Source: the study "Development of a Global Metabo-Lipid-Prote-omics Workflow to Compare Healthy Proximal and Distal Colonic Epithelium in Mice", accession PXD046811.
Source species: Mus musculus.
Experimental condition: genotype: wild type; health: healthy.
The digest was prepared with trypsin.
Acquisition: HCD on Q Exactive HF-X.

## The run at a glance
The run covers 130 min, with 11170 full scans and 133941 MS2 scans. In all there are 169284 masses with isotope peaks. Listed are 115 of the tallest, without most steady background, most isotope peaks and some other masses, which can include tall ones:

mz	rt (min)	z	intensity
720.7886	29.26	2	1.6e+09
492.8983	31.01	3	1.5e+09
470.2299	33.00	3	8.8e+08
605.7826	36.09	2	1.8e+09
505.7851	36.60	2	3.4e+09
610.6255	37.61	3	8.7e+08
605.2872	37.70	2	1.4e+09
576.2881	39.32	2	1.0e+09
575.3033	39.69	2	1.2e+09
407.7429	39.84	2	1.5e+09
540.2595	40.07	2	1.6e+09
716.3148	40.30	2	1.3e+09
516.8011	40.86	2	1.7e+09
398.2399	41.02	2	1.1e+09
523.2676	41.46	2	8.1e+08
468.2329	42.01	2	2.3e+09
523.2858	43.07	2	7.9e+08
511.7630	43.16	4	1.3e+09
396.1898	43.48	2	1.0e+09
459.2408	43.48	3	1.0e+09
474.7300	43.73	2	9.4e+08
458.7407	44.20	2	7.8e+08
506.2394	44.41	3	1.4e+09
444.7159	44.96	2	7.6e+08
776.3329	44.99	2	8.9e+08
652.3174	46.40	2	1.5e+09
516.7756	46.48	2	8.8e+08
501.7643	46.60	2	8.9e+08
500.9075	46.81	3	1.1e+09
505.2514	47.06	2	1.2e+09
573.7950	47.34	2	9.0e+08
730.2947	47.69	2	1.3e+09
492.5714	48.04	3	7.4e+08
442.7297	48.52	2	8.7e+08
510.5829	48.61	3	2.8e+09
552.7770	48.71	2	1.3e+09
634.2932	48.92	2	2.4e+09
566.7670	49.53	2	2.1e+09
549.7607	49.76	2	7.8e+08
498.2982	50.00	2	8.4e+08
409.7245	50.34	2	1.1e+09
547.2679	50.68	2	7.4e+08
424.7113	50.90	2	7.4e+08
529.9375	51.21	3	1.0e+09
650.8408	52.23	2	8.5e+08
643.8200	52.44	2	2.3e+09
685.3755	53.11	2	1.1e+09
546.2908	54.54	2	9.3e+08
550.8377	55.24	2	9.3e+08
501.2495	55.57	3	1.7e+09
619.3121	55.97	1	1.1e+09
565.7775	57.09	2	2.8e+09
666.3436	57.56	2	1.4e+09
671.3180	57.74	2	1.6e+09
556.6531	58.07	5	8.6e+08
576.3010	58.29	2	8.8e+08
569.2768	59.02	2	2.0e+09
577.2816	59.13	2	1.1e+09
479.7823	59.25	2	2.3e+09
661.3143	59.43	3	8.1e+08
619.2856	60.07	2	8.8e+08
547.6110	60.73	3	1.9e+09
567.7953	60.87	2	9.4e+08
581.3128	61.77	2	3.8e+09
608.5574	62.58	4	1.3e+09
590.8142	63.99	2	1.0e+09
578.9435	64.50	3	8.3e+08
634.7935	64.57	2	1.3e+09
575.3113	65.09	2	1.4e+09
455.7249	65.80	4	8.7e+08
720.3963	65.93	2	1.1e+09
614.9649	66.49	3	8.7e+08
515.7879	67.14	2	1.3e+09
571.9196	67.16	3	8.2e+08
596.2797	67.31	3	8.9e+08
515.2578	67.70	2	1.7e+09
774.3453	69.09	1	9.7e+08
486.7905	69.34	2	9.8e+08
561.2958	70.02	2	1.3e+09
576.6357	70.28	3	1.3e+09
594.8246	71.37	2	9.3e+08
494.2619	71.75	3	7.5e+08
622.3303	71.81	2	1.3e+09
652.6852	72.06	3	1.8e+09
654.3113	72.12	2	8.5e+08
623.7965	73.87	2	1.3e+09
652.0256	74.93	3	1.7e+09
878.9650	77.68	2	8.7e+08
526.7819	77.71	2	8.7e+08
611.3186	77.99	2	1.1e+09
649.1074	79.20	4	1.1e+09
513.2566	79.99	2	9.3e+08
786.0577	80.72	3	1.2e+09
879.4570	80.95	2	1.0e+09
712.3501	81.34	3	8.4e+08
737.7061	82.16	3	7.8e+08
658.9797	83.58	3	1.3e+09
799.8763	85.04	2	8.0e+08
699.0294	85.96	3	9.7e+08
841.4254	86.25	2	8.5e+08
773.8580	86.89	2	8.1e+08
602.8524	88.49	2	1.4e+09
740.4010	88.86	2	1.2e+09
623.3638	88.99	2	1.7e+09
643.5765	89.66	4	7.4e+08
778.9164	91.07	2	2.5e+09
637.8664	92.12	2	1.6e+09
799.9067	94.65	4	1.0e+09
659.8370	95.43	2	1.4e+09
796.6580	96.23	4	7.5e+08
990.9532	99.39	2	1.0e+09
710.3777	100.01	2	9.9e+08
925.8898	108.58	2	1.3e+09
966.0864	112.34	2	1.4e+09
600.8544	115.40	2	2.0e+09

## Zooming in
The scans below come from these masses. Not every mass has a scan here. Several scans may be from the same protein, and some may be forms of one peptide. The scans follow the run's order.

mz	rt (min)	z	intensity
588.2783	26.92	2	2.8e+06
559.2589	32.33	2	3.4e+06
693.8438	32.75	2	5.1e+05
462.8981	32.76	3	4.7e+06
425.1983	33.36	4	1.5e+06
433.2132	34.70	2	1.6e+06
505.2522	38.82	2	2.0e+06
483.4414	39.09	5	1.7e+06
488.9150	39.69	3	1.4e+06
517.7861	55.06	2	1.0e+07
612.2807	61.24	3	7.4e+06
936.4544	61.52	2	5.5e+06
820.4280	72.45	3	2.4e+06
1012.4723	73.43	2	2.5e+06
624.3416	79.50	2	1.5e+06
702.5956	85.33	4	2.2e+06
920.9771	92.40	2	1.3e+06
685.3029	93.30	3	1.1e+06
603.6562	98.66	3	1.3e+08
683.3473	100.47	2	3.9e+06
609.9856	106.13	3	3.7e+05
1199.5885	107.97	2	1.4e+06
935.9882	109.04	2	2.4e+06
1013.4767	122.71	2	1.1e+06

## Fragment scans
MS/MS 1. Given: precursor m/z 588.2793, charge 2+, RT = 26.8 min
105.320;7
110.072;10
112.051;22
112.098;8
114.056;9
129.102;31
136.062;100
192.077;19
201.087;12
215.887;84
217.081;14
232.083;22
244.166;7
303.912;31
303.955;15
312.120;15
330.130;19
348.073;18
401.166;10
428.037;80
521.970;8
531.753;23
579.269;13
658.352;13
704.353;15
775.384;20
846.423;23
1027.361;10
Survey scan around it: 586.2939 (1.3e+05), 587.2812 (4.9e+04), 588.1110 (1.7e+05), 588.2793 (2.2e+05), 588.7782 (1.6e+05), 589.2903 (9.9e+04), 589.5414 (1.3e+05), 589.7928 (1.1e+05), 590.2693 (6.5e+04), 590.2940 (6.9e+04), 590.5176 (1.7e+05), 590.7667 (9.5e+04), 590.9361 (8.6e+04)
Top hit: (+42.01)-ASEAAC(+57.02)RPSGK
How sure: 99%
Protein: Isoform 2 of Interleukin-1 receptor antagonist protein (Il1rn, P25085-2)
What each peak is: 129.102 -> y1-18, 846.423 -> y8, 531.753 -> y10^2, 775.384 -> y7, 330.130 -> b3, 312.120 -> b3-18, 704.353 -> y6, 579.269 -> prec-18^2, 201.087 -> b2, 401.166 -> b4, 114.056 -> b1

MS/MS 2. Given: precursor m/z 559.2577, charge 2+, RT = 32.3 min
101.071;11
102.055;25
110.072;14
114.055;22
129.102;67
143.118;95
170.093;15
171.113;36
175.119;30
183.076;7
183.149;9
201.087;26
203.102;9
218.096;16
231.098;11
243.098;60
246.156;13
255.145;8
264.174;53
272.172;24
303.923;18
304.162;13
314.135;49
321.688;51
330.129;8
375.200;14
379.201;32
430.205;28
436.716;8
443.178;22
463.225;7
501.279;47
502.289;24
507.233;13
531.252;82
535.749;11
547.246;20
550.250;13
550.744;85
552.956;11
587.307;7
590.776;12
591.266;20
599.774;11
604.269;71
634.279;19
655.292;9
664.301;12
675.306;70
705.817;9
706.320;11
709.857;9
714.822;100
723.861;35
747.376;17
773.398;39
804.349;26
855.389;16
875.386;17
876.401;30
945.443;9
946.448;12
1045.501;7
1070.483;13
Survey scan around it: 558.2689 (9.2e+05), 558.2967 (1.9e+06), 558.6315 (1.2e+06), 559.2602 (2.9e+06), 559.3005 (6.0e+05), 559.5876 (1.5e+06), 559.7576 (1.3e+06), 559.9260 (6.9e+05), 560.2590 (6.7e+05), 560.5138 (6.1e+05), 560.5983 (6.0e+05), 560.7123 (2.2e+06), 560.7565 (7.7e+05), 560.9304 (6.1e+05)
Top hit: NMDDDRVPR
How sure: 99%
Protein: Eukaryotic translation initiation factor 3 subunit A (Eif3a, P23116)
What each peak is: 550.744 -> prec-17^2, 264.174 -> y4^2, 321.688 -> y5^2, 379.201 -> y6^2, 175.119 -> y1, 272.172 -> y2, 855.389 -> y7-17, 218.096 -> a2, 550.250 -> prec-18^2, 255.145 -> y2-17, 436.716 -> y7^2

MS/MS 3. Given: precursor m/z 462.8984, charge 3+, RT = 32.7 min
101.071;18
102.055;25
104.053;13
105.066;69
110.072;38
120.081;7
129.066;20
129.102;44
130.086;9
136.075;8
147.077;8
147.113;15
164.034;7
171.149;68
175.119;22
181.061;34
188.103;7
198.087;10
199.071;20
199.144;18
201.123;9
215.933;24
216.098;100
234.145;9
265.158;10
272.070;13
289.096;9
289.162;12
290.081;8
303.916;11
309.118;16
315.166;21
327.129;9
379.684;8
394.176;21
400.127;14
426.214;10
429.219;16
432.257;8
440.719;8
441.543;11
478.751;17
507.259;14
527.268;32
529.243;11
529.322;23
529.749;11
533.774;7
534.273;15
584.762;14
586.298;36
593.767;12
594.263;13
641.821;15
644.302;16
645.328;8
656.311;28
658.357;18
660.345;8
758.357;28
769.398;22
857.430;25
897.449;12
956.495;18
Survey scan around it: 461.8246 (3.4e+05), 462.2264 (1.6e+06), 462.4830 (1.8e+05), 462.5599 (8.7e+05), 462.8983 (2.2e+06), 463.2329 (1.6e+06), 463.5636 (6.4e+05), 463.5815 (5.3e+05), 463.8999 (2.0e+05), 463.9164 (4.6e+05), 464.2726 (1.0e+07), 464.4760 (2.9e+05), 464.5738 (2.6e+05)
Top hit: SQSQVVNHIC(+57.02)SK
How sure: 99%
Protein: Afamin (Afm, O89020)
What each peak is: 216.098 -> b2, 129.102 -> y1-18, 110.072 -> immonium H, 586.298 -> y10^2, 758.357 -> y6, 857.430 -> y7, 315.166 -> int(SQV), 394.176 -> y3, 199.071 -> b2-17, 101.071 -> immonium Q, 956.495 -> y8, 478.751 -> y8^2, 429.219 -> y7^2, 534.273 -> y9-17^2, 147.113 -> y1, 507.259 -> y4, 198.087 -> b2-18, 130.086 -> y1-17, 234.145 -> y2, 379.684 -> y6^2, 440.719 -> b8^2, 188.103 -> a2, 533.774 -> y9-18^2

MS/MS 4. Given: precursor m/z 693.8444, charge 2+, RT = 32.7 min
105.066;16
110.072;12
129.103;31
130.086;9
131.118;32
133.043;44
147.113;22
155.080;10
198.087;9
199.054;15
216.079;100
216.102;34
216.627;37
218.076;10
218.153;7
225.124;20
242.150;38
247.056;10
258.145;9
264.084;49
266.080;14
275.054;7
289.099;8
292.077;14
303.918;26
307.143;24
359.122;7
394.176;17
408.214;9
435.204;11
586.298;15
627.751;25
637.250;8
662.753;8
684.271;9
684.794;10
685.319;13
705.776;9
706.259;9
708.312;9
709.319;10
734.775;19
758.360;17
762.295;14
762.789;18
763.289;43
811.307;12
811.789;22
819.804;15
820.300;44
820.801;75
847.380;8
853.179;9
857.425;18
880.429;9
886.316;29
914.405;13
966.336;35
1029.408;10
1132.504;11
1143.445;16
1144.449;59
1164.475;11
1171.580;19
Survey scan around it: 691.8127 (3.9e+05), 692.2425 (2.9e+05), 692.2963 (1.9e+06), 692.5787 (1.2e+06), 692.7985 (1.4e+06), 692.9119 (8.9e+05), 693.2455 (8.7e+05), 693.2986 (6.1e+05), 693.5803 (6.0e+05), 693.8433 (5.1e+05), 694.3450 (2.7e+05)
Same neutral mass as scan 3, at another charge and at about the same time. Shared peaks include scan 3's y1, y3, y6, y7 and y10^2.
Top hit: SQSQVVNHIC(+57.02)SK
How sure: 90%
Protein: Afamin (Afm, O89020)
What each peak is: 133.043 -> immonium C(cam), 129.103 -> y1-18, 147.113 -> y1, 1171.580 -> y10, 857.425 -> y7, 758.360 -> y6, 394.176 -> y3, 586.298 -> y10^2, 110.072 -> immonium H, 198.087 -> b2-18, 130.086 -> y1-17, 880.429 -> b8

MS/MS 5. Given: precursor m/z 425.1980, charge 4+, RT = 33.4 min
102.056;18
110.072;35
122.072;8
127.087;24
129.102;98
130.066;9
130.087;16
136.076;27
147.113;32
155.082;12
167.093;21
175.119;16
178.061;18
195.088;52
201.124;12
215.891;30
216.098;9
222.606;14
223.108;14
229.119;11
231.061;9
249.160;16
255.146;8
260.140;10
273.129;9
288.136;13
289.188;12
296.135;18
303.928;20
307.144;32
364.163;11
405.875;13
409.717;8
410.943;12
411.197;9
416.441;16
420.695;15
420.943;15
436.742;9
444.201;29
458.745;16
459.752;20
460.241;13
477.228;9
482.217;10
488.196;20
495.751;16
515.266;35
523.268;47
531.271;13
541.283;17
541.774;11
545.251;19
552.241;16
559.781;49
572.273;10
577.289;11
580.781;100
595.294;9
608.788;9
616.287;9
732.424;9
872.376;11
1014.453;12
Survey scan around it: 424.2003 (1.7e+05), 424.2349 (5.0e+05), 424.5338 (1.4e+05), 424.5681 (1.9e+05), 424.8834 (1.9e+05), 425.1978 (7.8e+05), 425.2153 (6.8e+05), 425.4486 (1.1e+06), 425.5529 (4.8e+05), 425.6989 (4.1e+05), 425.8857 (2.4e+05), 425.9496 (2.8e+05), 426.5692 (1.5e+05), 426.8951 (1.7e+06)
Top hit: GHTWLKDDEATHC(+57.02)K
How sure: 99%
Protein: RUN and FYVE domain-containing protein 1 (Rufy1, Q8BIJ7)
What each peak is: 129.102 -> y1-18, 195.088 -> b2, 110.072 -> immonium H, 307.144 -> y2, 147.113 -> y1, 444.201 -> y3, 167.093 -> a2, 488.196 -> y8^2, 545.251 -> y4, 102.056 -> immonium E, 296.135 -> b3, 552.241 -> y9^2, 130.087 -> y1-17, 420.695 -> prec-18^4, 420.943 -> prec-17^4, 222.606 -> y3^2, 410.943 -> y13^4, 364.163 -> y6-18^2, 577.289 -> b5-18, 482.217 -> b4, 411.197 -> b7-17^2, 477.228 -> b8^2, 273.129 -> y4^2, 595.294 -> b5, 608.788 -> y10^2, 616.287 -> y5

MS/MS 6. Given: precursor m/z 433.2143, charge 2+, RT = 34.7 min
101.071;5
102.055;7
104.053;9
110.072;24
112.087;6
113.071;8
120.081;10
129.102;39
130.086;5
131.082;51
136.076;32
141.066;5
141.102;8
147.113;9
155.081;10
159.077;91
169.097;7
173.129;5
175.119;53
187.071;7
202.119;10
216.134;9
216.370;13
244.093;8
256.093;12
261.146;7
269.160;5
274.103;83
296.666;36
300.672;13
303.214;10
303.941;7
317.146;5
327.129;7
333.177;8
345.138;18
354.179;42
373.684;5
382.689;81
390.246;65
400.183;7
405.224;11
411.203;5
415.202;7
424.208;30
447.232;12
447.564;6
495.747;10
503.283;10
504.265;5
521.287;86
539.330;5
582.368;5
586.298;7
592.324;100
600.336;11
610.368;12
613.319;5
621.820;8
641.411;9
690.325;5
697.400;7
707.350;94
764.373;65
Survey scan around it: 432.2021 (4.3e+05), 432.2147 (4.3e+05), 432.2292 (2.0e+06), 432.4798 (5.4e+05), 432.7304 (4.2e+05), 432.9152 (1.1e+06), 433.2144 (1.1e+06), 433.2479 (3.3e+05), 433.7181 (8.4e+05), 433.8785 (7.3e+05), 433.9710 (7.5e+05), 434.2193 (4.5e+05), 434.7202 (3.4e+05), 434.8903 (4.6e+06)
Top hit: TGDAMSKR
How sure: 99%
Protein: Coactosin-like protein (Cotl1, Q9CQI6)
What each peak is: 592.324 -> y5, 707.350 -> y6, 159.077 -> b2, 521.287 -> y4, 274.103 -> b3, 382.689 -> y7^2, 764.373 -> y7, 390.246 -> y3, 175.119 -> y1, 131.082 -> a2, 354.179 -> y6^2, 296.666 -> y5^2, 424.208 -> prec-18^2, 345.138 -> b4, 256.093 -> b3-18, 303.214 -> y2, 104.053 -> immonium M, 216.134 -> int(SK), 244.093 -> int(GDA), 327.129 -> b4-18, 187.071 -> int(DA), 261.146 -> y4^2, 112.087 -> immonium R-17, 317.146 -> a4, 373.684 -> y7-18^2, 690.325 -> y6-17, 504.265 -> y4-17, 141.066 -> b2-18

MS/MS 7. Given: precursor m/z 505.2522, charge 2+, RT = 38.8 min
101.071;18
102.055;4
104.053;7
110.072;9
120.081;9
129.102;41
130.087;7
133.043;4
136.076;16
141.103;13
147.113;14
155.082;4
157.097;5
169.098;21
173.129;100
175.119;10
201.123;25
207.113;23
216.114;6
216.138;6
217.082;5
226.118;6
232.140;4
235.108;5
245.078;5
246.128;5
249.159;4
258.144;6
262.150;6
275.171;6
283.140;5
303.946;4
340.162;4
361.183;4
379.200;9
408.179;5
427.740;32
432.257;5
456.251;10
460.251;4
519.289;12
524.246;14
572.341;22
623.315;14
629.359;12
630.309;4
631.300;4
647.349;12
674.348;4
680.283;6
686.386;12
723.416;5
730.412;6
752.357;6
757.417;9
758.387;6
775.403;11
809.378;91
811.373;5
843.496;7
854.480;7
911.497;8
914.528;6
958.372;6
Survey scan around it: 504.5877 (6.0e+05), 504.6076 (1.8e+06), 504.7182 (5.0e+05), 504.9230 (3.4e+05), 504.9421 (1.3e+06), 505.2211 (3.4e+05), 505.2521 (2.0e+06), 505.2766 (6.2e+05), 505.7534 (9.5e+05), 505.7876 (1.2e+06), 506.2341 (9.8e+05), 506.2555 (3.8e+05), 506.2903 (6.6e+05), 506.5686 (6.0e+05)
Top hit: TVGEVYGER
How sure: 99%
Protein: Choline transporter-like protein 4 (Slc44a4, Q91VA1)
What each peak is: 173.129 -> a2, 809.378 -> y7, 201.123 -> b2, 136.076 -> immonium Y, 524.246 -> y4, 623.315 -> y5, 175.119 -> y1, 752.357 -> y6, 258.144 -> b3, 361.183 -> y3, 102.055 -> immonium E
Probably mixed in: VGPANPSLQK (2+, m/z 505.79): 147.113 -> y1, 157.097 -> b2, 275.171 -> y2, 572.341 -> y5, 686.386 -> y6, 757.417 -> y7, 911.497 -> y9

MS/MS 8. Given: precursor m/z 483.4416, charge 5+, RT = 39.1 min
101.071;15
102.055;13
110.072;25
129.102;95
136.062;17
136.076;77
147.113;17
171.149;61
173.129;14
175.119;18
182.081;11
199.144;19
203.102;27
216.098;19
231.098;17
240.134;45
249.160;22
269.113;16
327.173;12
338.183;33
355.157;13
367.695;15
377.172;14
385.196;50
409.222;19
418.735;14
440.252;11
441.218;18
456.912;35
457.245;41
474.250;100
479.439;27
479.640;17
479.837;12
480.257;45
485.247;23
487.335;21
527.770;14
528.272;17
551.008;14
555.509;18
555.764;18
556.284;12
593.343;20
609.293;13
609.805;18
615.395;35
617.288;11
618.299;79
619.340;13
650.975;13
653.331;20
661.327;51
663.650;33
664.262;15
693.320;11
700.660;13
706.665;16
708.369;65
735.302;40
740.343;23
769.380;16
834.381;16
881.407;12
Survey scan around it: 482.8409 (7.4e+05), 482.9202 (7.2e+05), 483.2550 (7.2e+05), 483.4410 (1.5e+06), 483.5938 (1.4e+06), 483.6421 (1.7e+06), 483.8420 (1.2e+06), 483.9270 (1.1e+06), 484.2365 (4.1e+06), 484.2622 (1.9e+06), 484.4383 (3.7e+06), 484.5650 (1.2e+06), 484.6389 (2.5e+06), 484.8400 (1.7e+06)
Top hit: LYDRDVASATPEKAENPAGHGSK
How sure: 60%
Protein: Polymerase delta-interacting protein 2 (Poldip2, Q91VA6), if the peptide is right
What each peak is: 129.102 -> y1-18, 136.076 -> immonium Y, 661.327 -> y13^2, 110.072 -> immonium H, 485.247 -> y5, 249.160 -> a2, 653.331 -> y7, 441.218 -> y13^3, 147.113 -> y1, 102.055 -> immonium E, 327.173 -> y7^2, 556.284 -> y6, 479.837 -> prec-18^5

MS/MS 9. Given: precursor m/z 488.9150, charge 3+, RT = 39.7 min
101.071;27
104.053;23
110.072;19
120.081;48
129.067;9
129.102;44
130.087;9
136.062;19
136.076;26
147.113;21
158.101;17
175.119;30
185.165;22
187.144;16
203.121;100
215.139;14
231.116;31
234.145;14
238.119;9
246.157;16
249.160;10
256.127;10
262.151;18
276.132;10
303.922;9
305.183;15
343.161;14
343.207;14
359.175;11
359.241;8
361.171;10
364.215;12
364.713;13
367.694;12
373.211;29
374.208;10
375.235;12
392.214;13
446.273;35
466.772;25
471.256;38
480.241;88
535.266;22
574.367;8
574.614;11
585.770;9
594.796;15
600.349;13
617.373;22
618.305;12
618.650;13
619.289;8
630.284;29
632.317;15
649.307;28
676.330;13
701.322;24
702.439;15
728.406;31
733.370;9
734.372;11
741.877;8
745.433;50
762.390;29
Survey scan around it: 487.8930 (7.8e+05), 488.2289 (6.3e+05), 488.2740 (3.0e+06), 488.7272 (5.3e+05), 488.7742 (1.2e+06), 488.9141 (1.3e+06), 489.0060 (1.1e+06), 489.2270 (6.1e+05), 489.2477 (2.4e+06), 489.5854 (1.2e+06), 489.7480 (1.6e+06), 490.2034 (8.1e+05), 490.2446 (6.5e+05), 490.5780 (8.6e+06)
Top hit: LYDRDVASATPEK
How sure: 90%
Protein: Polymerase delta-interacting protein 2 (Poldip2, Q91VA6)
What each peak is: 129.102 -> y1-18, 762.390 -> b6, 373.211 -> y3, 136.076 -> immonium Y, 147.113 -> y1, 594.796 -> y11^2, 632.317 -> y6, 676.330 -> y12^2, 249.160 -> a2, 130.087 -> y1-17

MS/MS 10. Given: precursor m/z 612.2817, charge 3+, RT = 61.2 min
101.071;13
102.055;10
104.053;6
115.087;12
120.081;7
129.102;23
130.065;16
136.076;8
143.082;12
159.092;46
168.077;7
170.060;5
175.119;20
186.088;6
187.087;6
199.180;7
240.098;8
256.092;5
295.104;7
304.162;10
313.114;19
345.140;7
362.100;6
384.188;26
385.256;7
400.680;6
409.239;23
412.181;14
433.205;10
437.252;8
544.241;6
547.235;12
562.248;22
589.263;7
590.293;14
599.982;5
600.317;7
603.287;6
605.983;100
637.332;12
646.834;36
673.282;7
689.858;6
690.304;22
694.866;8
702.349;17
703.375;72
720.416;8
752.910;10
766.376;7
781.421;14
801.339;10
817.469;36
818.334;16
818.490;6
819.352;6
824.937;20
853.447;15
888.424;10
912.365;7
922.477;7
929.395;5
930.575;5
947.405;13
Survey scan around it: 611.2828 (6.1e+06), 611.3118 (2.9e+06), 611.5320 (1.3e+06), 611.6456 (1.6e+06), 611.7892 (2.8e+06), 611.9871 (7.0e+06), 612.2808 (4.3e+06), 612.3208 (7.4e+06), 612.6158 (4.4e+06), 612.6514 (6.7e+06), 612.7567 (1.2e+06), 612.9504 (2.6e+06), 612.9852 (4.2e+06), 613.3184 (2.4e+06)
Top hit: VKDMDLWEQQEEER
How sure: 99%
Protein: Eukaryotic translation initiation factor 3 subunit A (Eif3a, P23116)
What each peak is: 159.092 -> immonium W, 690.304 -> y5, 562.248 -> y4, 175.119 -> y1, 702.349 -> b6, 101.071 -> immonium Q, 947.405 -> y7, 801.339 -> y6-17, 433.205 -> y3, 304.162 -> y2, 888.424 -> b7, 102.055 -> immonium E, 673.282 -> y5-17, 589.263 -> b5, 104.053 -> immonium M, 362.100 -> int(DMD), 544.241 -> y4-18, 400.680 -> y6-18^2, 929.395 -> y7-18

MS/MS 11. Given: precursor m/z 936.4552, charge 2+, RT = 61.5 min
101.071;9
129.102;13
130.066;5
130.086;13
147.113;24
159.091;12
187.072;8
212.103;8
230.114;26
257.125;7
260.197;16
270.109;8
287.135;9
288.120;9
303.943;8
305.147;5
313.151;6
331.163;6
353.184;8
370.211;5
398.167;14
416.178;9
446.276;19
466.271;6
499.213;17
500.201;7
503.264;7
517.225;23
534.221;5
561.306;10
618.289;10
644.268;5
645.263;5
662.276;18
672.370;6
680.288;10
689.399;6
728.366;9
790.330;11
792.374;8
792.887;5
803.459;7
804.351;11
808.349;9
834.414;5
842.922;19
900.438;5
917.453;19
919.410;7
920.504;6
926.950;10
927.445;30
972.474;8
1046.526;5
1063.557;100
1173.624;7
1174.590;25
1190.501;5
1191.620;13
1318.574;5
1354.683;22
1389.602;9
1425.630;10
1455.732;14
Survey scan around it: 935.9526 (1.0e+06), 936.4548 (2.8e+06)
Top hit: ADTQTYQPYNKDWIK with an M+1 precursor
How sure: 90%
Protein: Enhancer of rudimentary homolog (Erh, P84089)
What each peak is: 1063.557 -> y8, 927.445 -> prec-17^2, 230.114 -> int(TQ), 1174.590 -> y9-17, 147.113 -> y1, 517.225 -> b5, 1354.683 -> y10, 446.276 -> y3, 842.922 -> y13^2, 662.276 -> b6-18, 499.213 -> b5-18, 260.197 -> y2, 1455.732 -> y11, 398.167 -> b4-18, 130.086 -> y1-17, 129.102 -> y1-18, 1191.620 -> y9, 159.091 -> immonium W, 790.330 -> b7-18, 926.950 -> prec-18^2, 1425.630 -> b12, 561.306 -> y4, 680.288 -> b6, 618.289 -> int(PYNKD), 808.349 -> b7, 101.071 -> immonium Q, 288.120 -> b3, 416.178 -> b4, 728.366 -> y11^2, 212.103 -> int(TQ-18), 187.072 -> b2, 270.109 -> b3-18, 503.264 -> int(PYNK), 500.201 -> b5-17, 672.370 -> y5-17, 331.163 -> int(TQT), 689.399 -> y5, 313.151 -> int(TQT-18), 1046.526 -> y8-17, 834.414 -> y13-17^2, 900.438 -> y14^2

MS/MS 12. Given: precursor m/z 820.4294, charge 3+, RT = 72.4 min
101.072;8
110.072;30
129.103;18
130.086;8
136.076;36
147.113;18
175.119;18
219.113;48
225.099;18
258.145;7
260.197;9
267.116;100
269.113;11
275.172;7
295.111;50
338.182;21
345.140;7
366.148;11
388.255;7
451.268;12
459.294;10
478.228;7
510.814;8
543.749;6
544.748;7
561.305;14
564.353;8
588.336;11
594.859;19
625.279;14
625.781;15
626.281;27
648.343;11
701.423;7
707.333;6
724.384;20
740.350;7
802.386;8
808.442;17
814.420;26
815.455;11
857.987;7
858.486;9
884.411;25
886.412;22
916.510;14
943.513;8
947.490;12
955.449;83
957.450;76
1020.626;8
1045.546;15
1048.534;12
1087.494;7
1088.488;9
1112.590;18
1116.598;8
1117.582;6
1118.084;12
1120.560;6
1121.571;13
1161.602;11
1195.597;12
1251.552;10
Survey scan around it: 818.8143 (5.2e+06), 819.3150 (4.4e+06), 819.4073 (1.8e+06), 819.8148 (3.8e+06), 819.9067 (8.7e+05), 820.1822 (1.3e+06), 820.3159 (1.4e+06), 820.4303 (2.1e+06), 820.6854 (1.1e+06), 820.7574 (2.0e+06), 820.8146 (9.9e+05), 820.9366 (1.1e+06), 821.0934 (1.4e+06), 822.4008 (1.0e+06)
Top hit: HSSTDVLLSVTGEQYGRPISGQK
How sure: 60%
Protein: Stromal cell-derived factor 2 (Sdf2, Q9DCT5), if the peptide is right
What each peak is: 136.076 -> immonium Y, 110.072 -> immonium H, 814.420 -> prec-18^3, 147.113 -> y1, 225.099 -> b2, 129.103 -> y1-18, 1118.084 -> y21^2, 1161.602 -> y22^2, 130.086 -> y1-17, 101.072 -> immonium Q, 275.172 -> y2, 258.145 -> y2-17

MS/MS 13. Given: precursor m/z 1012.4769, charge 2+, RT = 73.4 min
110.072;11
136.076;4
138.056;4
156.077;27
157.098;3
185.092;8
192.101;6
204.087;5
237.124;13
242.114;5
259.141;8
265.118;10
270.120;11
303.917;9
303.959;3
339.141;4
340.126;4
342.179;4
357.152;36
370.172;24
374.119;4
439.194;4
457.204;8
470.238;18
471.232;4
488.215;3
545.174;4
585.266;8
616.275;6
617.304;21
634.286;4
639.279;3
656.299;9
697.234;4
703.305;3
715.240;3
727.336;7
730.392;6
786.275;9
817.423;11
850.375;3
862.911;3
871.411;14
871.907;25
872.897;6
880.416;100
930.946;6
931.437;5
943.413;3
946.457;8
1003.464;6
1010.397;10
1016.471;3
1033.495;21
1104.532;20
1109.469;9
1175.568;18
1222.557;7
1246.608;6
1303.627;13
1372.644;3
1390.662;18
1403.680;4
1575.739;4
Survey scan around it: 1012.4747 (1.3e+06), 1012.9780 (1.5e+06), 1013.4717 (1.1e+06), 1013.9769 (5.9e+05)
Top hit: YTPSGQSGAAASESLFISNH
How sure: 99%
Protein: Fructose-bisphosphate aldolase A (Aldoa, P05064)
What each peak is: 880.416 -> y18^2, 357.152 -> y3, 156.077 -> y1, 871.907 -> y18-17^2, 370.172 -> int(PSGQ), 1033.495 -> y9, 617.304 -> y5, 1104.532 -> y10, 1175.568 -> y11, 1390.662 -> y14, 470.238 -> y4, 871.411 -> y18-18^2, 1303.627 -> y13, 237.124 -> a2, 817.423 -> y7, 270.120 -> y2, 110.072 -> immonium H, 265.118 -> b2, 457.204 -> int(PSGQS), 185.092 -> int(PS), 946.457 -> y8, 1246.608 -> y12, 930.946 -> y19^2, 730.392 -> y6, 616.275 -> b6-18, 1003.464 -> prec-18^2, 242.114 -> int(PSG), 136.076 -> immonium Y, 1575.739 -> y16, 340.126 -> y3-17, 634.286 -> b6, 339.141 -> y3-18, 1016.471 -> y9-17, 157.098 -> int(PS-28), 1372.644 -> y14-18, 488.215 -> b5-18, 703.305 -> b7-18

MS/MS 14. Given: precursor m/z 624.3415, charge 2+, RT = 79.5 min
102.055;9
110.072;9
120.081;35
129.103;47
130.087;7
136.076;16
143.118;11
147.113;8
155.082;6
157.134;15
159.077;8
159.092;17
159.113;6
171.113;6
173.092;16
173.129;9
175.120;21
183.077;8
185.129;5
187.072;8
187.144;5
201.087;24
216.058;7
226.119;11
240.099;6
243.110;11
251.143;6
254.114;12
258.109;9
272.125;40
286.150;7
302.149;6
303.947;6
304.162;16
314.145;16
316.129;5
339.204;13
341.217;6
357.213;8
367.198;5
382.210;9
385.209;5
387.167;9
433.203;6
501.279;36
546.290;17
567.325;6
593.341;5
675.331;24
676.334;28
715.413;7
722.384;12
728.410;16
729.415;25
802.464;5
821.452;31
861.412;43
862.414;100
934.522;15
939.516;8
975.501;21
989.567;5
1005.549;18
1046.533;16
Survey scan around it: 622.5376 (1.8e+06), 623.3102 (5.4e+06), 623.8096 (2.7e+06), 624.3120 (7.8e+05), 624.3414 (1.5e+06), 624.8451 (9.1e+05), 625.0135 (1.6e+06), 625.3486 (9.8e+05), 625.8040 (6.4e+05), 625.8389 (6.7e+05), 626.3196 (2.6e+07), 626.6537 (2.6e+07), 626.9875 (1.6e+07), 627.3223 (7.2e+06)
Top hit: AGNAIVEFATVR
How sure: 99%
Protein: DnaJ homolog subfamily C member 17 (Dnajc17, Q91WT4)
What each peak is: 120.081 -> immonium F, 821.452 -> y7, 175.120 -> y1, 314.145 -> b4, 722.384 -> y6, 243.110 -> b3, 102.055 -> immonium E, 286.150 -> a4, 593.341 -> y5
Probably mixed in: EAAIWELEER (2+, m/z 623.31): 201.087 -> b2, 272.125 -> b3, 304.162 -> y2, 385.209 -> b4, 433.203 -> y3, 546.290 -> y4, 675.331 -> y5, 861.412 -> y6

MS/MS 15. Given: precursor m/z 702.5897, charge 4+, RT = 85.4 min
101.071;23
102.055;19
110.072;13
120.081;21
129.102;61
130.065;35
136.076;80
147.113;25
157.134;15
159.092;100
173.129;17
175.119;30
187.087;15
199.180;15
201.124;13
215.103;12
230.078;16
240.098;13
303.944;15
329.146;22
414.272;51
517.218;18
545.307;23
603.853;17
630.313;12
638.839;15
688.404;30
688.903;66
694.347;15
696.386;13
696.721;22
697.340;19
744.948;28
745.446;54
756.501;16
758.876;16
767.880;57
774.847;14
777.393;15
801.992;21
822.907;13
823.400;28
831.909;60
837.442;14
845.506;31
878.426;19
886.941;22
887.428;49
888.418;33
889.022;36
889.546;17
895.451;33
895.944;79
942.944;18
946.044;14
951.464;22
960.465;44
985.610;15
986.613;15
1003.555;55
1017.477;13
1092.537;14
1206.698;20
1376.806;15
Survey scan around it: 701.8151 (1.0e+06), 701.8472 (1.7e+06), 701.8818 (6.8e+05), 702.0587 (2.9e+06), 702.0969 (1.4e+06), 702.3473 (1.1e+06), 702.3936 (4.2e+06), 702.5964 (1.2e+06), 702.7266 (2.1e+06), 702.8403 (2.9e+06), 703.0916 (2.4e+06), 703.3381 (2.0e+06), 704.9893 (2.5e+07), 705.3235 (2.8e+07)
Top hit: VKDMDLWEQQEEERITTMQLER
How sure: 90%
Protein: Eukaryotic translation initiation factor 3 subunit A (Eif3a, P23116)
What each peak is: 159.092 -> immonium W, 895.944 -> y14^2, 831.909 -> y13^2, 767.880 -> y12^2, 887.428 -> y14-17^2, 960.465 -> y15^2, 888.418 -> b7, 175.119 -> y1, 823.400 -> y13-17^2, 101.071 -> immonium Q, 545.307 -> y4, 886.941 -> y14-18^2, 951.464 -> y15-18^2, 102.055 -> immonium E, 758.876 -> y12-18^2, 777.393 -> y6, 694.347 -> y11-18^2, 638.839 -> y10^2, 822.907 -> y13-18^2, 1017.477 -> b8

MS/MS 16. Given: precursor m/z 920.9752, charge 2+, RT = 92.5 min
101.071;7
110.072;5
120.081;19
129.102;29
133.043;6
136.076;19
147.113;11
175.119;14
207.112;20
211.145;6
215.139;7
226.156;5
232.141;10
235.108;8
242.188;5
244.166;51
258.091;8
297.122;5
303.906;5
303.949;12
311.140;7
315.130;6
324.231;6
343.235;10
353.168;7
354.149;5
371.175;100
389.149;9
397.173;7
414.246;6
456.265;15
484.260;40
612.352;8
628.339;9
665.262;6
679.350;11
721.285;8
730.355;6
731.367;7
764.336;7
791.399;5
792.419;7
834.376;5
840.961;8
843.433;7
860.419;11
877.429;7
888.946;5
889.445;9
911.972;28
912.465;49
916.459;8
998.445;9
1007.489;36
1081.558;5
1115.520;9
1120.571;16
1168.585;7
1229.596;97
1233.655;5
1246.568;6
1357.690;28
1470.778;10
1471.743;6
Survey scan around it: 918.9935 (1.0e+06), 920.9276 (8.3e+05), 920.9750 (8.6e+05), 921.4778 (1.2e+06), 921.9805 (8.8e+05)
Top hit: C(+57.02)PLLKPW(+31.99)ALTFSYGR
How sure: 85%
Protein: Fructose-bisphosphate aldolase A (Aldoa, P05064)
What each peak is: 371.175 -> b3, 1229.596 -> y10, 912.465 -> prec-17^2, 484.260 -> b4, 911.972 -> prec-18^2, 1357.690 -> y11, 207.112 -> int(FS-28), 136.076 -> immonium Y, 120.081 -> immonium F, 456.265 -> a4, 175.119 -> y1, 679.350 -> y11^2, 1470.778 -> y12, 232.141 -> y2, 1115.520 -> y9-17, 258.091 -> b2, 612.352 -> b5, 235.108 -> int(FS), 840.961 -> y14^2, 215.139 -> int(LT), 843.433 -> y7, 353.168 -> b3-18, 211.145 -> int(PL), 133.043 -> a1, 730.355 -> y6, 324.231 -> int(PLL), 226.156 -> int(KP), 242.188 -> int(LK)

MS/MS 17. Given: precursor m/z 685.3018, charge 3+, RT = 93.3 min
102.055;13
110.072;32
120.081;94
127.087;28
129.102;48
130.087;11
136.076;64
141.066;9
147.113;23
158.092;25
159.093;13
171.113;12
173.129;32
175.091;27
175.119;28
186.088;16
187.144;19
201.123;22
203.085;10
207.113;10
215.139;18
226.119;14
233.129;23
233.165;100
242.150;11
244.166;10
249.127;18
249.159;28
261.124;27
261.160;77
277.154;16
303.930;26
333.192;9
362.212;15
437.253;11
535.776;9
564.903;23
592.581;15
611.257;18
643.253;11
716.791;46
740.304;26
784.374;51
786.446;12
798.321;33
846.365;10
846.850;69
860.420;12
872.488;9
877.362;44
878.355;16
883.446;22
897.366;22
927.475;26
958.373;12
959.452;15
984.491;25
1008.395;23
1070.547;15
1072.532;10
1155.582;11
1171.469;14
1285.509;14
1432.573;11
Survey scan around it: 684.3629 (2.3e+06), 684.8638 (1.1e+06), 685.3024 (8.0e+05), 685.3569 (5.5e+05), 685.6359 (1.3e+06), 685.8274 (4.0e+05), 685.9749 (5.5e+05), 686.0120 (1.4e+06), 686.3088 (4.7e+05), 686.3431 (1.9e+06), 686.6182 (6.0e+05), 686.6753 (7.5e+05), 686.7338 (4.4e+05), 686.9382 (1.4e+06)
Top hit: IFTPYFNYMHEC(+57.02)FER
How sure: 99%
Protein: Sorting nexin-27 (Snx27, Q3UHD6)
What each peak is: 233.165 -> a2, 120.081 -> immonium F, 261.160 -> b2, 846.850 -> y12^2, 136.076 -> immonium Y, 716.791 -> y10^2, 877.362 -> y6, 798.321 -> y11^2, 110.072 -> immonium H, 175.119 -> y1, 261.124 -> int(PY), 740.304 -> y5, 158.092 -> y1-17, 564.903 -> y12^3, 233.129 -> int(PY-28), 1008.395 -> y7, 897.366 -> y13^2, 883.446 -> b7, 611.257 -> y4, 362.212 -> b3, 1285.509 -> y9, 1171.469 -> y8, 226.119 -> y3^2, 102.055 -> immonium E, 643.253 -> y9^2, 1432.573 -> y10
Probably mixed in: AMDDGVKELLTVGQEHWK (3+, m/z 686.01): 147.113 -> y1, 203.085 -> b2, 333.192 -> y2, 784.374 -> y6, 846.365 -> b8, 959.452 -> b9, 984.491 -> y8, 1072.532 -> b10

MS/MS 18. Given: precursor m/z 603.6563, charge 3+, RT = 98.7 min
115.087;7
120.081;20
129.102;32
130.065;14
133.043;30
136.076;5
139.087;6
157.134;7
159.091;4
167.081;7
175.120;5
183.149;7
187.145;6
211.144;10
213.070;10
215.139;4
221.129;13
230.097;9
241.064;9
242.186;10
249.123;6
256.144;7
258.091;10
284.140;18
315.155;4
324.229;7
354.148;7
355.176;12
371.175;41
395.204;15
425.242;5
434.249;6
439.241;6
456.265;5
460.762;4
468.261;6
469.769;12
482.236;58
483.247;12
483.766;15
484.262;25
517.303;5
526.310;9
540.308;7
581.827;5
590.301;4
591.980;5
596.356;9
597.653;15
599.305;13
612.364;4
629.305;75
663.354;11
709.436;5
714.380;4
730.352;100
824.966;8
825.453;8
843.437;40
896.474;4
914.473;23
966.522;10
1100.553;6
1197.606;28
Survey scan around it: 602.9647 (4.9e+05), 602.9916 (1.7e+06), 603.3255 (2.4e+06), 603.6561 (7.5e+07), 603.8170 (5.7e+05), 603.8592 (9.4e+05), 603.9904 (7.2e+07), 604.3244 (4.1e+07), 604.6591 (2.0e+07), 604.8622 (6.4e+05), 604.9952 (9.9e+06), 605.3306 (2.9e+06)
Against scan 16, this peptide measures about 31.99 Da lighter. The peaks in common include scan 16's b2, b3, b4, y1, y6 and y7. Moved by the same mass, divided by the ion's charge: scan 16's y10 to 1197.606, y11^2 to 663.354, y14^2 to 824.966.
Top hit: C(+57.02)PLLKPWALTFSYGR
How sure: 99%
Protein: Fructose-bisphosphate aldolase A (Aldoa, P05064)
What each peak is: 730.352 -> y6, 629.305 -> y5, 482.236 -> y4, 371.175 -> b3, 843.437 -> y7, 133.043 -> a1, 1197.606 -> y10, 484.262 -> b4, 914.473 -> y8, 120.081 -> immonium F, 284.140 -> int(PW), 597.653 -> prec-18^3, 395.204 -> y3, 483.766 -> b8^2, 221.129 -> int(TF-28), 599.305 -> y10^2, 355.176 -> int(PWA), 663.354 -> y11^2, 258.091 -> b2, 966.522 -> b8, 211.144 -> int(PL), 242.186 -> int(LK), 230.097 -> a2, 824.966 -> y14^2, 256.144 -> int(PW-28), 540.308 -> b9^2, 183.149 -> int(PL-28), 324.229 -> int(PLL), 1100.553 -> y9, 249.123 -> int(TF), 439.241 -> b7-18^2, 187.145 -> int(LT-28), 468.261 -> int(PWAL), 175.120 -> y1, 581.827 -> b10-18^2, 456.265 -> a4, 136.076 -> immonium Y, 215.139 -> int(LT), 159.091 -> immonium W, 315.155 -> y5^2, 590.301 -> y10-18^2

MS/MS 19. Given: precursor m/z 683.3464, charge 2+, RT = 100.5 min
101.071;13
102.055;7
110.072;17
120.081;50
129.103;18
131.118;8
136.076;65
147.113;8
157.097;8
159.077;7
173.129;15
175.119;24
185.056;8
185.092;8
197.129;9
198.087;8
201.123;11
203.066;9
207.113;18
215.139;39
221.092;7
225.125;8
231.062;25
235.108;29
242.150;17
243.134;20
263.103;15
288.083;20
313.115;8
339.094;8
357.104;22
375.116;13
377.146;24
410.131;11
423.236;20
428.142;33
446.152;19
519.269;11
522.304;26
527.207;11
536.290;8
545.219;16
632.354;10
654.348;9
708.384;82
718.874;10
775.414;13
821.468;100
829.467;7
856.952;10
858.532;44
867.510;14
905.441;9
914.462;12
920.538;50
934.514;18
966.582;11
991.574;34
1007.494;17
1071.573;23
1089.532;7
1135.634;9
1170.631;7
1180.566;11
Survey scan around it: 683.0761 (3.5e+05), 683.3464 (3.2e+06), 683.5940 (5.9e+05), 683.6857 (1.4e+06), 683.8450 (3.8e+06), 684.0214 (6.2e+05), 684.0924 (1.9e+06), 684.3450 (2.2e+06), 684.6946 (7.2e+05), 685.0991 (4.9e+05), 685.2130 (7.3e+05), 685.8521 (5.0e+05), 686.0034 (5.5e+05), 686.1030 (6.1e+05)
Top hit: DDGSAVIWVTFR
How sure: 99%
Protein: Coactosin-like protein (Cotl1, Q9CQI6)
What each peak is: 821.468 -> y6, 708.384 -> y5, 920.538 -> y7, 120.081 -> immonium F, 991.574 -> y8, 428.142 -> b5-18, 522.304 -> y4, 231.062 -> b2, 175.119 -> y1, 357.104 -> b4-18, 423.236 -> y3, 288.083 -> b3, 446.152 -> b5, 545.219 -> b6, 173.129 -> int(VT-28), 375.116 -> b4, 201.123 -> int(VT), 527.207 -> b6-18, 203.066 -> a2, 1135.634 -> y10, 159.077 -> int(SA)

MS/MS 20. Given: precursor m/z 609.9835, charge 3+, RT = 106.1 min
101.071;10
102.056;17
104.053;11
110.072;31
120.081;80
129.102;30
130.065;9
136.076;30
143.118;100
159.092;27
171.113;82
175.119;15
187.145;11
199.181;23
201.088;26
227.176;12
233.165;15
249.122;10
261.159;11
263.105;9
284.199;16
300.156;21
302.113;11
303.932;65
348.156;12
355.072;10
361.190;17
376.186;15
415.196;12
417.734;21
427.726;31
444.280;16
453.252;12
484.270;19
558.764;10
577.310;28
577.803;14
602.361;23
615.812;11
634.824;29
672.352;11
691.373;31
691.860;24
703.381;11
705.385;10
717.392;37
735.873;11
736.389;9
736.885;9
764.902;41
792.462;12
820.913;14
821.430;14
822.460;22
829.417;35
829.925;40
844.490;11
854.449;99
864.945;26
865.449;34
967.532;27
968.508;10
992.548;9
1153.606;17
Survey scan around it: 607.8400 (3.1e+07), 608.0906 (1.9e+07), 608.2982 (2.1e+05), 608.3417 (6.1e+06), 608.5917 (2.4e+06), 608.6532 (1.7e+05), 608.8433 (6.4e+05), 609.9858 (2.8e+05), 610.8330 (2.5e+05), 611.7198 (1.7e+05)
Top hit: VAEFLDWIHDTVQVR
How sure: 99%
Protein: Transmembrane protease serine 5 (Tmprss5, Q9ER04)
What each peak is: 143.118 -> a2, 854.449 -> y7, 171.113 -> b2, 120.081 -> immonium F, 764.902 -> y12^2, 829.925 -> y13^2+i, 717.392 -> y6, 829.417 -> y13^2, 865.449 -> y14^2+i, 110.072 -> immonium H, 691.373 -> y11^2, 427.726 -> y7^2, 634.824 -> y10^2, 577.310 -> y9^2, 967.532 -> y8, 159.092 -> immonium W, 864.945 -> y14^2, 201.088 -> int(AE), 602.361 -> y5, 300.156 -> b3, 484.270 -> y8^2, 102.056 -> immonium E, 1153.606 -> y9, 233.165 -> int(FL-28), 175.119 -> y1, 376.186 -> int(FLD), 820.913 -> y13-17^2, 348.156 -> int(AEF), 415.196 -> int(LDW), 302.113 -> int(DW), 261.159 -> int(FL), 101.071 -> immonium Q

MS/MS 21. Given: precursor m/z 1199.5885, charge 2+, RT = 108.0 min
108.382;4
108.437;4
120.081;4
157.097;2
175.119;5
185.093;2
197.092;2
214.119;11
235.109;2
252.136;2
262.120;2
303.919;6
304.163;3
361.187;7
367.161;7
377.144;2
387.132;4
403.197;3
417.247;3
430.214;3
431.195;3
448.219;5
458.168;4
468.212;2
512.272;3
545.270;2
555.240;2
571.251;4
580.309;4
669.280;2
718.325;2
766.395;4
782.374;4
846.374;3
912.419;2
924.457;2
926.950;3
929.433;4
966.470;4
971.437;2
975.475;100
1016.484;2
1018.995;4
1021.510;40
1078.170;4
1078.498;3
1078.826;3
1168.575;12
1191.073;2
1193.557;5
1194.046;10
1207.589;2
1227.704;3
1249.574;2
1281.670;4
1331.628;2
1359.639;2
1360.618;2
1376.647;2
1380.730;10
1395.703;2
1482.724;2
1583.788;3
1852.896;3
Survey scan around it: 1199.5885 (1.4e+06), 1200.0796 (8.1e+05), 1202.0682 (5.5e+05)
Top hit: not identified
Part of the spectrum fits: VNFSPPGDTSNLFPGTWYLER (2+, m/z 1199.08): 175.119 -> y1, 214.119 -> b2, 304.163 -> y2, 361.187 -> b3, 417.247 -> y3, 448.219 -> b4, 545.270 -> b5, 580.309 -> y4, 924.457 -> y7, 1021.510 -> y8, 1168.575 -> y9, 1281.670 -> y10, 1376.647 -> b13, 1395.703 -> y11, 1583.788 -> y13, 1852.896 -> y16

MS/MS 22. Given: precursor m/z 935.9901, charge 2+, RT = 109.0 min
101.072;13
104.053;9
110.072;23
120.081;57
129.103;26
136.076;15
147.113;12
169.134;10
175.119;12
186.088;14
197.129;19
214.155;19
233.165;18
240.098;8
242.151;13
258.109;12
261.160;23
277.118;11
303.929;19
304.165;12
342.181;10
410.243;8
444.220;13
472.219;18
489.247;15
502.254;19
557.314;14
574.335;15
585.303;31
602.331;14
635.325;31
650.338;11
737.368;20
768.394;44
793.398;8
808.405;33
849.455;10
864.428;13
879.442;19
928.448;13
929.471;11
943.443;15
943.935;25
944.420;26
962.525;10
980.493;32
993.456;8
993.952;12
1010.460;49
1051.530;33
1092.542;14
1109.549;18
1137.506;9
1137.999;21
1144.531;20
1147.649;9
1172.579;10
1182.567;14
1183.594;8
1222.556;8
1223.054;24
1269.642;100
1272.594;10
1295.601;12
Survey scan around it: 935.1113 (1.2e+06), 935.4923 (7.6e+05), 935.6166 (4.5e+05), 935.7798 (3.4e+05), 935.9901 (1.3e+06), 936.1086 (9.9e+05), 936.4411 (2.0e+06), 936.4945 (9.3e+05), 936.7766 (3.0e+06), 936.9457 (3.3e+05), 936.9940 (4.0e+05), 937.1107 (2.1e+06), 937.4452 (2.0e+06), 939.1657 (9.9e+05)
Top hit: ANVGFLPPFPTLDPEEK
How sure: 90%
Protein: Afamin (Afm, O89020)
What each peak is: 1269.642 -> y11, 120.081 -> immonium F, 585.303 -> b6-17, 635.325 -> y11^2, 129.103 -> y1-18, 502.254 -> y4, 472.219 -> b5-17, 574.335 -> a6, 489.247 -> b5, 602.331 -> b6, 186.088 -> b2, 147.113 -> y1, 304.165 -> int(VGF), 1172.579 -> y10, 342.181 -> b4

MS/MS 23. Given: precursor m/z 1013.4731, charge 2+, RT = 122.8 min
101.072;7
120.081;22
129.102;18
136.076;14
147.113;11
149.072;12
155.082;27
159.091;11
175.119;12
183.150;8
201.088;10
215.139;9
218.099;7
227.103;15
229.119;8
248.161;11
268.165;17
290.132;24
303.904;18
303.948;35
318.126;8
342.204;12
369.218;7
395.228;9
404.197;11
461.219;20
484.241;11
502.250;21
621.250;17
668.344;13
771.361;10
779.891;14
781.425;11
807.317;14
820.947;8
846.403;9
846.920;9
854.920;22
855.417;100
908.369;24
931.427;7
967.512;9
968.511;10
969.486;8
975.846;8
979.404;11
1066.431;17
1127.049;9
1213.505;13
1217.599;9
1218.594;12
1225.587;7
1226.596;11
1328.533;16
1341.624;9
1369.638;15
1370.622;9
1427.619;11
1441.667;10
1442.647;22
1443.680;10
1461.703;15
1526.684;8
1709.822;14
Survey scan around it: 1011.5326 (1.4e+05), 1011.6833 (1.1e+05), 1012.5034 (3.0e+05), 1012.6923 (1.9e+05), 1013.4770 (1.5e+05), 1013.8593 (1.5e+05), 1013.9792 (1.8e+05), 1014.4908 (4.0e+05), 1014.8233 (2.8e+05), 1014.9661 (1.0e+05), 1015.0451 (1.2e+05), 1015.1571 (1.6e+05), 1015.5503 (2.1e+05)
Top hit: WMPGITDEEWLC(+57.02)LFTK
How sure: 99%
Protein: Afamin (Afm, O89020)
What each peak is: 290.132 -> a2, 120.081 -> immonium F, 854.920 -> y14^2, 129.102 -> y1-18, 668.344 -> y5, 147.113 -> y1, 248.161 -> y2, 159.091 -> immonium W, 781.425 -> y6, 1441.667 -> y11, 968.511 -> y7+i, 846.403 -> y14-17^2, 967.512 -> y7, 395.228 -> y3, 318.126 -> b2, 1225.587 -> y9
Probably mixed in: EAFQEALAAAGDKLVVVDFSATWC(+57.02)GPC(+57.02)K (3+, m/z 1014.16): 201.088 -> b2, 404.197 -> y3, 461.219 -> y4, 621.250 -> y5, 1213.505 -> y10, 1328.533 -> y11, 1526.684 -> y13

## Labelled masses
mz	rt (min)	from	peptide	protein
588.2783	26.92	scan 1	(+42.01)-ASEAAC(+57.02)RPSGK	Il1rn
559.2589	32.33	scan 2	NMDDDRVPR	Eif3a
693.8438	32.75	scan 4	SQSQVVNHIC(+57.02)SK	Afm
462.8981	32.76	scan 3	SQSQVVNHIC(+57.02)SK	Afm
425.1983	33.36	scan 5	GHTWLKDDEATHC(+57.02)K	Rufy1
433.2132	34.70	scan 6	TGDAMSKR	Cotl1
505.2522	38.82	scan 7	TVGEVYGER	Slc44a4
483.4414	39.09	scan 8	LYDRDVASATPEKAENPAGHGSK (uncertain)	Poldip2, if the peptide is right
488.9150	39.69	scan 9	LYDRDVASATPEK	Poldip2
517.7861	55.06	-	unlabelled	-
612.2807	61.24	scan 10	VKDMDLWEQQEEER	Eif3a
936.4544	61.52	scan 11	ADTQTYQPYNKDWIK with an M+1 precursor	Erh
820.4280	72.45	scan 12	HSSTDVLLSVTGEQYGRPISGQK (uncertain)	Sdf2, if the peptide is right
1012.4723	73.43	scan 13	YTPSGQSGAAASESLFISNH	Aldoa
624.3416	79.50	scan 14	AGNAIVEFATVR	Dnajc17
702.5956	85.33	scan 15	VKDMDLWEQQEEERITTMQLER	Eif3a
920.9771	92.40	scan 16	C(+57.02)PLLKPW(+31.99)ALTFSYGR	Aldoa
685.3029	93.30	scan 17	IFTPYFNYMHEC(+57.02)FER	Snx27
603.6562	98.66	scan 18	C(+57.02)PLLKPWALTFSYGR	Aldoa
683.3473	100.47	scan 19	DDGSAVIWVTFR	Cotl1
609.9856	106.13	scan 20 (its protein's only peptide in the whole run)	VAEFLDWIHDTVQVR	Tmprss5 (rests on one peptide)
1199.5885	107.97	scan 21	unlabelled	-
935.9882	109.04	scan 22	ANVGFLPPFPTLDPEEK	Afm
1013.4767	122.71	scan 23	WMPGITDEEWLC(+57.02)LFTK	Afm

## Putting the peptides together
- Scans 2, 10 and 15: 3 peptides of Eukaryotic translation initiation factor 3 subunit A (Eif3a, P23116). These scans cover residues 719-740 and 1112-1120 of its 1344 residues.
- Scans 3, 4, 22 and 23: 3 peptides of Afamin (Afm, O89020). These scans cover residues 131-147, 280-291 and 557-572 of its 608 residues.
- Scans 6 and 19: 2 peptides of Coactosin-like protein (Cotl1, Q9CQI6). These scans cover residues 19-30 and 66-73 of its 142 residues.
- Scans 13, 16 and 18: 2 peptides of Fructose-bisphosphate aldolase A (Aldoa, P05064). These scans cover residues 290-304 and 343-362 of its 364 residues.